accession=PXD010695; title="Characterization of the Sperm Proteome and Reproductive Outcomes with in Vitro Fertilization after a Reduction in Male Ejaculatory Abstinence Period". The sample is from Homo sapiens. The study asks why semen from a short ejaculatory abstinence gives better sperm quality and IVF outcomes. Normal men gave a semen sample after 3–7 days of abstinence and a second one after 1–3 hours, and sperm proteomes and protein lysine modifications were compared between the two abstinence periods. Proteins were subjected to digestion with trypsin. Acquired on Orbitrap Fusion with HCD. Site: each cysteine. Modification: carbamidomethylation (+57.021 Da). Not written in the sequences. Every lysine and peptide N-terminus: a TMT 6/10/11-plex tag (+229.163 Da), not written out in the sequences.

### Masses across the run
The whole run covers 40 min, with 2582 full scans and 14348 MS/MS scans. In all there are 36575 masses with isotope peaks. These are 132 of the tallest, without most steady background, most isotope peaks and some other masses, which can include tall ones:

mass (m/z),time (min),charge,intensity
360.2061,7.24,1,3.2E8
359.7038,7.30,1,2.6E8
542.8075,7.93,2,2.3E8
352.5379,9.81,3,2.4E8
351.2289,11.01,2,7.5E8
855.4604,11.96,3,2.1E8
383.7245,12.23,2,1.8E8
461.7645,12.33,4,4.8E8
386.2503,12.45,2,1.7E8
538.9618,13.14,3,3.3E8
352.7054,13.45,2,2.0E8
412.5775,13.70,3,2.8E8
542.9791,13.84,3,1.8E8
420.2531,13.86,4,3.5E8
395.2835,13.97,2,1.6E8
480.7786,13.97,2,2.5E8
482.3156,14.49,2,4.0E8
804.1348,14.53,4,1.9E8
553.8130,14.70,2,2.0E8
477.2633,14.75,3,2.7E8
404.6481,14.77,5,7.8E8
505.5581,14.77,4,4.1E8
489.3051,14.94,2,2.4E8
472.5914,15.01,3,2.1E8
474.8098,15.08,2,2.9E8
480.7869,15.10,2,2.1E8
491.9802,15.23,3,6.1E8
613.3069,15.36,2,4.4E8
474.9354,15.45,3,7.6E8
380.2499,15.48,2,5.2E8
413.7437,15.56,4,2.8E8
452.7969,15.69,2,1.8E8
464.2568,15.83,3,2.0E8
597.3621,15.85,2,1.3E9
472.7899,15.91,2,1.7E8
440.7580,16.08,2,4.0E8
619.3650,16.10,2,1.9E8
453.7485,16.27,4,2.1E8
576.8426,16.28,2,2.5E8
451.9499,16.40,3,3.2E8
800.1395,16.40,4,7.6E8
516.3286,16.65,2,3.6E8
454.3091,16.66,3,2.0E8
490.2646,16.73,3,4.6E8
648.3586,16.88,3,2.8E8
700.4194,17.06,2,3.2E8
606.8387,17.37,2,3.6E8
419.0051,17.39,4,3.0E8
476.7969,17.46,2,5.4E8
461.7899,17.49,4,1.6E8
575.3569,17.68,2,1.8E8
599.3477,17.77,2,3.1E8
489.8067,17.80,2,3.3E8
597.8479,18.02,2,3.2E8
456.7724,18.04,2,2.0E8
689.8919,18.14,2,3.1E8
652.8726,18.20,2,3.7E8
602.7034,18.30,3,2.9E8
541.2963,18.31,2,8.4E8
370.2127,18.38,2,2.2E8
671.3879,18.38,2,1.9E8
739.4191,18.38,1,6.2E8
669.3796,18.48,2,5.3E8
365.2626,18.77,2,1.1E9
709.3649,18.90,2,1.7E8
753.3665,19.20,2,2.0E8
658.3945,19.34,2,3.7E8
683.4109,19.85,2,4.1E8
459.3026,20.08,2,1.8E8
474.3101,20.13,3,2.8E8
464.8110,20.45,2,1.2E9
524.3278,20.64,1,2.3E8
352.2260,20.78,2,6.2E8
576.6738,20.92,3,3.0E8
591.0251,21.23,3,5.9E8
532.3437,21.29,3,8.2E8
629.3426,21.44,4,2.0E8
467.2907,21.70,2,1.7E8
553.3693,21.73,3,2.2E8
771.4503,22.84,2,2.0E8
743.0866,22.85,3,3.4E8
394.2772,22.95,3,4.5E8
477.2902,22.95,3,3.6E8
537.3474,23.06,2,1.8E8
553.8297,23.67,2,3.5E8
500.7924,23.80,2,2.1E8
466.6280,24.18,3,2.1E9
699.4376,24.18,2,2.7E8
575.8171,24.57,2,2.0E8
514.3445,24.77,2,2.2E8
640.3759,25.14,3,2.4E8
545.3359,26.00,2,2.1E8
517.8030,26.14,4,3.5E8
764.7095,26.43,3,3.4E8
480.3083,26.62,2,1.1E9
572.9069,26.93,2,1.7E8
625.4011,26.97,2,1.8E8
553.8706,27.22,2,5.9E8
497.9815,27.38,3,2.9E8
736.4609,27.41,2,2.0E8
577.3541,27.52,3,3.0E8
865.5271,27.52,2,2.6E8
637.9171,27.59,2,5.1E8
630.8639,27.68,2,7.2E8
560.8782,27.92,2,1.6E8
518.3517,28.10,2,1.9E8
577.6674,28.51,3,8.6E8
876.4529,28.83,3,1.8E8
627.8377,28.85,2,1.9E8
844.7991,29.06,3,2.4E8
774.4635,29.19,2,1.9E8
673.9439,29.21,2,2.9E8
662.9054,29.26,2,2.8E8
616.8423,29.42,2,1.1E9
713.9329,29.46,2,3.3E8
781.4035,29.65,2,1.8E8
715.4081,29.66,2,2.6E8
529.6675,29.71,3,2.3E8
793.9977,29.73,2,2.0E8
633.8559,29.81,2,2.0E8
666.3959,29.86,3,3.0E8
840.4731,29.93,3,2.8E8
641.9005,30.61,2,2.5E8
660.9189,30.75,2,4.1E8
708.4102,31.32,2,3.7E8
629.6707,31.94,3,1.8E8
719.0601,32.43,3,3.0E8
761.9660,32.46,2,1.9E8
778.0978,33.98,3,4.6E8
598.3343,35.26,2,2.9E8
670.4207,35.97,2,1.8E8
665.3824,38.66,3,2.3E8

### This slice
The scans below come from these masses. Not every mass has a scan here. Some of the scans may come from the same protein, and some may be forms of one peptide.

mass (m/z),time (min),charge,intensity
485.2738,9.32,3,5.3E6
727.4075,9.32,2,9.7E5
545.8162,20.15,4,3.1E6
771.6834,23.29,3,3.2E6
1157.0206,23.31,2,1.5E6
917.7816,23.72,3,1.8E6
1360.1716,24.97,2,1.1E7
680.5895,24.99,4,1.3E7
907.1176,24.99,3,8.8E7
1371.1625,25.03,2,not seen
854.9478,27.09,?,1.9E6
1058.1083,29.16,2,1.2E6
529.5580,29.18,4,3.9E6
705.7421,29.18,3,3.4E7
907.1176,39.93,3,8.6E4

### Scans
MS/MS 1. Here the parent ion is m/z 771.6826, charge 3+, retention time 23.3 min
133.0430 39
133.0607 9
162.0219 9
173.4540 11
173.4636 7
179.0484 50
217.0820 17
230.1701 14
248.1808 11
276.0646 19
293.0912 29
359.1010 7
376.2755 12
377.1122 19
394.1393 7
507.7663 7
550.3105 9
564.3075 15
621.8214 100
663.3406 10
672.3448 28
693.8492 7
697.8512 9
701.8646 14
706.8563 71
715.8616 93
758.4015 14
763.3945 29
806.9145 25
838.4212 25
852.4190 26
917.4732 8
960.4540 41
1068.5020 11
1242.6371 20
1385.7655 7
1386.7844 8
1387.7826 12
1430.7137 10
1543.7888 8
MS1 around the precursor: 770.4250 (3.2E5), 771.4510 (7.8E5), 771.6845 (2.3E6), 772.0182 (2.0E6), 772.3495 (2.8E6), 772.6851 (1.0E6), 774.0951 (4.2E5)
Peak assignments:
- y1, 179.0484
- y2, 293.0912
- y3, 394.1393
- b5, 917.4732
- b6^2+, 507.7663
- b7^2+, 564.3075
- b8, 1242.6371
- b8^2+, 621.8214
- b9^2+, 672.3448
- b10, 1430.7137
- b10^2+, 715.8616
- b11, 1543.7888
- b12^2+, 852.4190
- b14^2+, 960.4540
- y2-NH3, 276.0646
- y3-NH3, 377.1122
- b9-H2O^2+, 663.3406
- b10-H2O^2+, 706.8563
- b11-H2O^2+, 763.3945
- internal-DT, 217.0820
- Imm-C(cam), 133.0430
- intact tag, 230.1701
Possible identities:
1) LREECPLDTSLCTDTNC (confidence 0.99)

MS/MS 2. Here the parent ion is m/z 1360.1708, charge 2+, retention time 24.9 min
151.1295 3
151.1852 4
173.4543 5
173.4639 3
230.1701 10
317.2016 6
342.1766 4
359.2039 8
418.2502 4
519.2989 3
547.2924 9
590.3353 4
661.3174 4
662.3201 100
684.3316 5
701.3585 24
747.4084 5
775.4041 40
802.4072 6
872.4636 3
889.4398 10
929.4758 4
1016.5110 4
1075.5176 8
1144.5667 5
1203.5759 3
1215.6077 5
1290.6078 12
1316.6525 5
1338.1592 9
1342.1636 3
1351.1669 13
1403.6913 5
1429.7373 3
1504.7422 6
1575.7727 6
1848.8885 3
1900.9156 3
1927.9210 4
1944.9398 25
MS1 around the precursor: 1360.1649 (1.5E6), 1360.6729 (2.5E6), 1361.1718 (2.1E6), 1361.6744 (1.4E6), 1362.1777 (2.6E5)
Peak assignments:
- y3, 359.2039
- y7, 701.3585
- y8, 802.4072
- y9, 889.4398
- y10, 1075.5176
- y11, 1203.5759
- y12, 1290.6078
- y13, 1403.6913
- y14, 1504.7422
- y15, 1575.7727
- y19, 1944.9398
- b1, 317.2016
- b2, 418.2502
- b3, 547.2924
- b4, 662.3201
- b5, 775.4041
- b6, 872.4636
- b7, 929.4758
- b8, 1016.5110
- b9, 1144.5667
- b10, 1215.6077
- b11, 1316.6525
- b12, 1429.7373
- y3-NH3, 342.1766
- y7-NH3, 684.3316
- y19-NH3, 1927.9210
- b16-NH3, 1900.9156
- a3, 519.2989
- a5, 747.4084
- prec-H2O^2+, 1351.1669
- intact tag, 230.1701
Possible identities:
1) STEDLPGSQATLSQWSTPGSTPSR (confidence 0.99)

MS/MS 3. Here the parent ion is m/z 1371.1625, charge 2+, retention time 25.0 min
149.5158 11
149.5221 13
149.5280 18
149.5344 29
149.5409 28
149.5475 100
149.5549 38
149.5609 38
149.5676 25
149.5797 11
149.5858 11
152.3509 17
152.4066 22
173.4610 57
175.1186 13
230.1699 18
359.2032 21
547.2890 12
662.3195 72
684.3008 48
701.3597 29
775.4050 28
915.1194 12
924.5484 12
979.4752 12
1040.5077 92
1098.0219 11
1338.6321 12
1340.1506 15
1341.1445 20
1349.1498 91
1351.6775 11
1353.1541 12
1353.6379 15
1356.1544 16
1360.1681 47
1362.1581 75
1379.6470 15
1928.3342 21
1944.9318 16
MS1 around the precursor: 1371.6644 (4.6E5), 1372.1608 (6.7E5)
Peak assignments:
- y1, 175.1186
- y3, 359.2032
- y7, 701.3597
- y19, 1944.9318
- y21^2+, 1098.0219
- b3, 547.2890
- b4, 684.3008
- b11, 1338.6321
- prec-H2O^2+, 1362.1581
- intact tag, 230.1699
Possible identities:
1) STEDLPGSQATLSQWSTPGSTPSR with a sodium ion in place of a proton (+21.982 Da); the site is not settled (confidence 0.40)
2) none of these (confidence 0.60)

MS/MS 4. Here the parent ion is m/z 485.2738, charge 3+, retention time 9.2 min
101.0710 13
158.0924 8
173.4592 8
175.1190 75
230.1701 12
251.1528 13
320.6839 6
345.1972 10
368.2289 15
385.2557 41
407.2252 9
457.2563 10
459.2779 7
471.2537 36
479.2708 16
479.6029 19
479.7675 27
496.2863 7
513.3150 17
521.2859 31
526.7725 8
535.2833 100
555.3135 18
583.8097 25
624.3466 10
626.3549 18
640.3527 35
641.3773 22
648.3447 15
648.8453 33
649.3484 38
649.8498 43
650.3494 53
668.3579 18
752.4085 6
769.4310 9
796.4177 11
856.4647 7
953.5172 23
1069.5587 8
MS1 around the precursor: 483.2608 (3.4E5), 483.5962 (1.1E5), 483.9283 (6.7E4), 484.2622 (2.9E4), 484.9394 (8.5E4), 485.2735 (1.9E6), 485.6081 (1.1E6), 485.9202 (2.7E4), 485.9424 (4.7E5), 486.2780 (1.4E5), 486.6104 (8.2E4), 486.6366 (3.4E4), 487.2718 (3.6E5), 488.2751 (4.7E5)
Peak assignments:
- y1, 175.1190
- y3, 385.2557
- y4, 513.3150
- y5, 641.3773
- y6, 769.4310
- y7, 856.4647
- y8, 953.5172
- y9^2+, 555.3135
- b1, 345.1972
- b2^2+, 251.1528
- b5^2+, 407.2252
- b6^2+, 471.2537
- b7, 1069.5587
- b7^2+, 535.2833
- b8^2+, 583.8097
- b9^2+, 640.3527
- y1-NH3, 158.0924
- y3-NH3, 368.2289
- y4-NH3, 496.2863
- y5-NH3, 624.3466
- y6-NH3, 752.4085
- b4-NH3, 668.3579
- b5-NH3, 796.4177
- b7-NH3^2+, 526.7725
- prec-H2O^3+, 479.2708
- prec-NH3^3+, 479.6029
- Imm-Q, 101.0710
- intact tag, 230.1701
Possible identities:
1) DRPSQQQPLR (confidence 0.99)

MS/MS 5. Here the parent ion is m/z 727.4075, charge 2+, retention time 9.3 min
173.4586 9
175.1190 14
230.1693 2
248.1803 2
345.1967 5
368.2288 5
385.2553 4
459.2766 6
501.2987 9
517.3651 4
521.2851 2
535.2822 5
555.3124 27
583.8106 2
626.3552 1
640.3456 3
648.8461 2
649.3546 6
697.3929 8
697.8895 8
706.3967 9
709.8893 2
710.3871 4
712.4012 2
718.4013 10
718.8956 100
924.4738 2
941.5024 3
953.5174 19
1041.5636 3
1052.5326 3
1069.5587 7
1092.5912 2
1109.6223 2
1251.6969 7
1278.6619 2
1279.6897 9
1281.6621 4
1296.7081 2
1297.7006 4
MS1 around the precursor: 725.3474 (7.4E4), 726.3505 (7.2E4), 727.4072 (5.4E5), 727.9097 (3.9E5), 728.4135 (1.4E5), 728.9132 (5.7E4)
The same neutral mass as scan 4, in a different charge state and at about the same time. The peaks in common include that scan's b7, b7^2+, b8^2+, b9^2+, y1, y3, y8 and y9^2+.
Peak assignments:
- y1, 175.1190
- y3, 385.2553
- y8, 953.5174
- y9, 1109.6223
- y9^2+, 555.3124
- b1, 345.1967
- b2, 501.2987
- b6, 941.5024
- b7, 1069.5587
- b7^2+, 535.2822
- b8^2+, 583.8106
- b9, 1279.6897
- b9^2+, 640.3456
- y3-NH3, 368.2288
- y9-NH3, 1092.5912
- b6-NH3, 924.4738
- b7-NH3, 1052.5326
- a7, 1041.5636
- a9, 1251.6969
- prec-H2O^2+, 718.4013
- prec-NH3^2+, 718.8956
- intact tag, 230.1693
Possible identities:
1) DRPSQQQPLR (confidence 0.99)

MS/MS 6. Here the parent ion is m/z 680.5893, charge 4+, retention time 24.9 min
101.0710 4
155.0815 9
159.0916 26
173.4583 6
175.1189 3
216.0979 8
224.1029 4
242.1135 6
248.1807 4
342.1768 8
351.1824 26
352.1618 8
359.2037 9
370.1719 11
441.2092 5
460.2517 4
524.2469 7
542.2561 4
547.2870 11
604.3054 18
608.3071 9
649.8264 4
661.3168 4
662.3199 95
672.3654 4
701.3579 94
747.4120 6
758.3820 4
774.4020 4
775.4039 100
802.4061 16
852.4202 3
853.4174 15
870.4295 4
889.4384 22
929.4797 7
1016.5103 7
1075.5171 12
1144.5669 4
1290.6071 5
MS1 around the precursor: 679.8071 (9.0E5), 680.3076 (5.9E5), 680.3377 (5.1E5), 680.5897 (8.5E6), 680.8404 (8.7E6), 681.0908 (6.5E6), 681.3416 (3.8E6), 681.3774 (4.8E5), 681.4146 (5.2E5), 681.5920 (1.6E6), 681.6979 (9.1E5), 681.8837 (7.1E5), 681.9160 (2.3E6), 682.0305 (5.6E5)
Same neutral mass as scan 2, at another charge and at about the same time. The peaks in common include that scan's b8, b9, y3, y7, y8, y9, y10 and y12.
Peak assignments:
- y1, 175.1189
- y3, 359.2037
- y4, 460.2517
- y6, 604.3054
- y7, 701.3579
- y7^2+, 351.1824
- y8, 802.4061
- y9, 889.4384
- y10, 1075.5171
- y12, 1290.6071
- y16^2+, 852.4202
- b3, 547.2870
- b4, 662.3199
- b5, 775.4039
- b7, 929.4797
- b8, 1016.5103
- b9, 1144.5669
- y3-NH3, 342.1768
- a5, 747.4120
- internal-PG, 155.0815
- internal-SQ, 216.0979
- internal-PGS-H2O, 224.1029
- internal-PGS, 242.1135
- internal-PGSQ, 370.1719
- internal-PGSQA, 441.2092
- internal-PGSQAT, 542.2561
- Imm-Q, 101.0710
- Imm-W, 159.0916
Possible identities:
1) STEDLPGSQATLSQWSTPGSTPSR (confidence 0.99)

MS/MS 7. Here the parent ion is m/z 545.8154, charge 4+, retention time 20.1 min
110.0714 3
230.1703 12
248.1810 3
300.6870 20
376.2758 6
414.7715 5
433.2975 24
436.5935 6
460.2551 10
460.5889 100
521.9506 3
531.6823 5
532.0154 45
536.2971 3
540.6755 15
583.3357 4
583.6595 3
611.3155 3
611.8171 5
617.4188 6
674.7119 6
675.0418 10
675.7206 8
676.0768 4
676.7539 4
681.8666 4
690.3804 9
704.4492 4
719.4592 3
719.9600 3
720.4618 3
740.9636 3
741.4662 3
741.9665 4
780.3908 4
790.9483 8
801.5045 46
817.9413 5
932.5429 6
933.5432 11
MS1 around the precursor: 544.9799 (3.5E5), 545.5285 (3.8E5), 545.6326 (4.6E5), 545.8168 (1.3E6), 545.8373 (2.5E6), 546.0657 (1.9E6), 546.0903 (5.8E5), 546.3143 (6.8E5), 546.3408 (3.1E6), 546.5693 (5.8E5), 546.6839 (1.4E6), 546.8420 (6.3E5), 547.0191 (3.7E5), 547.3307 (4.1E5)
Peak assignments:
- y1, 376.2758
- y2, 433.2975
- y4, 617.4188
- y5, 704.4492
- y6, 801.5045
- y10^2+, 790.9483
- b3^2+, 300.6870
- b7^2+, 690.3804
- b7^3+, 460.5889
- b9^3+, 521.9506
- b10^2+, 817.9413
- b3-NH3, 583.3357
- b7-NH3^2+, 681.8666
- internal-DFCK, 780.3908
- intact tag, 230.1703
Possible identities:
1) RVDFCKDPSAIGK (confidence 0.99)

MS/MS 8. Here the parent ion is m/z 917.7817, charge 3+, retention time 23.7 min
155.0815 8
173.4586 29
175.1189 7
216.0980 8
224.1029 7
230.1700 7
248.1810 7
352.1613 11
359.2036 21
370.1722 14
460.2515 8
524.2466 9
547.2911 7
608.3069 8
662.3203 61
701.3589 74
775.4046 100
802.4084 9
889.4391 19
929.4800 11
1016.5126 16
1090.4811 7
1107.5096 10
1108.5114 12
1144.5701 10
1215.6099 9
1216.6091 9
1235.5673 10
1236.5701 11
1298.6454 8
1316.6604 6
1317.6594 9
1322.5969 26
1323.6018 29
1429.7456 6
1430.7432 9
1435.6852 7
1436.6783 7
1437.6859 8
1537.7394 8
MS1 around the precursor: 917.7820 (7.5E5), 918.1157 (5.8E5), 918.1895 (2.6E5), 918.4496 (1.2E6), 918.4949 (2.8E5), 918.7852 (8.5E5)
Against scan 6, this peptide measures about 32.00 Da heavier. The peaks in common include scan 6's b8, b9, y1, y3, y4, y7, y8 and y9. Moved by the same mass: that scan's y10 to 1107.5096, y12 to 1322.5969.
Peak assignments:
- y1, 175.1189
- y3, 359.2036
- y4, 460.2515
- y7, 701.3589
- y8, 802.4084
- y9, 889.4391
- y10, 1107.5096
- y11, 1235.5673
- y12, 1322.5969
- y13, 1435.6852
- b3, 547.2911
- b4, 662.3203
- b5, 775.4046
- b7, 929.4800
- b8, 1016.5126
- b9, 1144.5701
- b10, 1215.6099
- b11, 1316.6604
- b12, 1429.7456
- y10-NH3, 1090.4811
- b11-H2O, 1298.6454
- internal-PG, 155.0815
- internal-SQ, 216.0980
- internal-PGSQ, 370.1722
- intact tag, 230.1700
- y10 iso1, 1108.5114
- b10 iso1, 1216.6091
- y11 iso1, 1236.5701
- b11 iso1, 1317.6594
- y12 iso1, 1323.6018
- b12 iso1, 1430.7432
- y13 iso1, 1436.6783
- y13 iso2, 1437.6859
Possible identities:
1) STEDLPGSQATLSQW[Dioxidation]STPGSTPSR (confidence 0.90)

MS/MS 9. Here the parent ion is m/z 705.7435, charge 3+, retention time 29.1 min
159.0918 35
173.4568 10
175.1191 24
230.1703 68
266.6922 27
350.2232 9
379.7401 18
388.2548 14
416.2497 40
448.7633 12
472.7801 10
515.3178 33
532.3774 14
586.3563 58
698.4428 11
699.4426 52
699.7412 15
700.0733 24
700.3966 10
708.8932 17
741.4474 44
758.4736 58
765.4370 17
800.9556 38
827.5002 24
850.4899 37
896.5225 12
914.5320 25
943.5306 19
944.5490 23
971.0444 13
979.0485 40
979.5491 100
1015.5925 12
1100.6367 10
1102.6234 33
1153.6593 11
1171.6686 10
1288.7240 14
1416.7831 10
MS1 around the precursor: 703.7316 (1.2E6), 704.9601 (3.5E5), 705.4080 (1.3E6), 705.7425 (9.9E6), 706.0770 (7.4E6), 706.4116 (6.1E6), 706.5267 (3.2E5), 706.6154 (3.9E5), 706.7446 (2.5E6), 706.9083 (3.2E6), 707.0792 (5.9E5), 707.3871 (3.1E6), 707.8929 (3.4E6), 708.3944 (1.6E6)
Peak assignments:
- y1, 175.1191
- y2, 532.3774
- y2^2+, 266.6922
- y4, 758.4736
- y4^2+, 379.7401
- y5, 944.5490
- y5^2+, 472.7801
- y6, 1015.5925
- y7, 1102.6234
- y9, 1288.7240
- y10, 1416.7831
- y10^2+, 708.8932
- y11^2+, 765.4370
- y12^2+, 800.9556
- y13^2+, 850.4899
- b1, 416.2497
- b2, 515.3178
- b3, 586.3563
- b4, 699.4426
- b5, 827.5002
- b6, 914.5320
- b8, 1100.6367
- b9, 1171.6686
- y4-NH3, 741.4474
- b6-H2O, 896.5225
- b9-H2O, 1153.6593
- a1, 388.2548
- prec-H2O^3+, 699.7412
- prec-NH3^3+, 700.0733
- Imm-W, 159.0918
- intact tag, 230.1703
Possible identities:
1) WVAIQSVSAWPEKR (confidence 0.99)

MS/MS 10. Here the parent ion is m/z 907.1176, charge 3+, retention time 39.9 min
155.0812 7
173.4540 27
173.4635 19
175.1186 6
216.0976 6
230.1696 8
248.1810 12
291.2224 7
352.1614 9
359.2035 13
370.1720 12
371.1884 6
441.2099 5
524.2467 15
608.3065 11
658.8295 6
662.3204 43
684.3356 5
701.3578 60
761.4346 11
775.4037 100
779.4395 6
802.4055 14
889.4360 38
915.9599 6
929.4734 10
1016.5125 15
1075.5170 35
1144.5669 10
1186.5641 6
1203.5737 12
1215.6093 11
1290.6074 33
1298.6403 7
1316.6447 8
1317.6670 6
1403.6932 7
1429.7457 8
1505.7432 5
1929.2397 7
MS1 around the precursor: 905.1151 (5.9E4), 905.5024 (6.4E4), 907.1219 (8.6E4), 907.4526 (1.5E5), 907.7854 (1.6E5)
Same neutral mass as scan 6, in a different charge state, but 15 min later. The peaks in common include that scan's b9, y1, y3, y7, y8, y9, y10 and y12.
Peak assignments:
- y1, 175.1186
- y3, 359.2035
- y7, 701.3578
- y8, 802.4055
- y9, 889.4360
- y10, 1075.5170
- y11, 1203.5737
- y12, 1290.6074
- y13, 1403.6932
- b4, 662.3204
- b5, 775.4037
- b7, 929.4734
- b8, 1016.5125
- b9, 1144.5669
- b10, 1215.6093
- b11, 1316.6447
- b12, 1429.7457
- y7-NH3, 684.3356
- b11-H2O, 1298.6403
- internal-PG, 155.0812
- internal-SQ, 216.0976
- internal-PGSQ, 370.1720
- internal-PGSQA, 441.2099
- intact tag, 230.1696
Possible identities:
1) STEDLPGSQATLSQWSTPGSTPSR (confidence 0.99)

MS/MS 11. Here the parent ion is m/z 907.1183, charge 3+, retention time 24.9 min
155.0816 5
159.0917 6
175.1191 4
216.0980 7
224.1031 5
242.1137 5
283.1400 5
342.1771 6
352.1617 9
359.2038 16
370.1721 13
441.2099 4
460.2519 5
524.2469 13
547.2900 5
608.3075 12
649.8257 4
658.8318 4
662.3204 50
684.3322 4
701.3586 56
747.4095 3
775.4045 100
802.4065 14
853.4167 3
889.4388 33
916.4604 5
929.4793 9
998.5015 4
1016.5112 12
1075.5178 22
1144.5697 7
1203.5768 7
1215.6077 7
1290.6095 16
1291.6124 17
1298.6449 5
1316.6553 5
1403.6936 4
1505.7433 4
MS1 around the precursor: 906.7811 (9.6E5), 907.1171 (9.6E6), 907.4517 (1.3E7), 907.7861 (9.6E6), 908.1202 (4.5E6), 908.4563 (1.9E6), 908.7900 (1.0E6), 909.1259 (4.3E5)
The same precursor as scan 10, but 15 min earlier. The peaks in common include scan 10's y3, y7, y8, y9, y10, y11, y12 and y13.
Peak assignments:
- y1, 175.1191
- y3, 359.2038
- y4, 460.2519
- y7, 701.3586
- y8, 802.4065
- y9, 889.4388
- y10, 1075.5178
- y11, 1203.5768
- y12, 1290.6095
- y13, 1403.6936
- b3, 547.2900
- b4, 662.3204
- b5, 775.4045
- b7, 929.4793
- b8, 1016.5112
- b9, 1144.5697
- b10, 1215.6077
- b11, 1316.6553
- y3-NH3, 342.1771
- y7-NH3, 684.3322
- b8-H2O, 998.5015
- b11-H2O, 1298.6449
- a5, 747.4095
- internal-PG, 155.0816
- internal-SQ, 216.0980
- internal-PGS-H2O, 224.1031
- internal-PGS, 242.1137
- internal-PGSQ, 370.1721
- internal-PGSQA, 441.2099
- Imm-W, 159.0917
- y12 iso1, 1291.6124
Possible identities:
1) STEDLPGSQATLSQWSTPGSTPSR (confidence 0.99)

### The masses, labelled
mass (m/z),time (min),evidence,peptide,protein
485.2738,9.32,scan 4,DRPSQQQPLR,CSNK1G1
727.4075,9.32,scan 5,DRPSQQQPLR,CSNK1G1
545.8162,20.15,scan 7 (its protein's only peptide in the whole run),RVDFCKDPSAIGK,CASP6 (rests on one peptide)
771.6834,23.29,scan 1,LREECPLDTSLCTDTNC,MENT
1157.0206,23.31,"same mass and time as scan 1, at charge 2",LREECPLDTSLCTDTNC,MENT
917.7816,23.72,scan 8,STEDLPGSQATLSQW[Dioxidation]STPGSTPSR,MENT
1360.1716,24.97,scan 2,STEDLPGSQATLSQWSTPGSTPSR,MENT
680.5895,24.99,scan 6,STEDLPGSQATLSQWSTPGSTPSR,MENT
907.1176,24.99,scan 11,STEDLPGSQATLSQWSTPGSTPSR,MENT
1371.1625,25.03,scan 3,"STEDLPGSQATLSQWSTPGSTPSR, carrying a sodium ion in place of a proton (+21.982 Da) at an undetermined site (only a guess)","MENT, if the peptide is right"
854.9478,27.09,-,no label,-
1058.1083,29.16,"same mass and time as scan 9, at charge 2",WVAIQSVSAWPEKR,CNDP2
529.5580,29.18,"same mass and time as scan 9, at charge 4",WVAIQSVSAWPEKR,CNDP2
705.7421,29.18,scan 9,WVAIQSVSAWPEKR,CNDP2
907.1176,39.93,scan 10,STEDLPGSQATLSQWSTPGSTPSR,MENT

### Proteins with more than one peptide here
- Scans 1, 2, 6, 8, 10 and 11: 2 peptides of Protein MENT (MENT, Q9BUN1). These scans cover residues 161-184 and 258-274 of its 341 residues. Scan 3 may belong here too.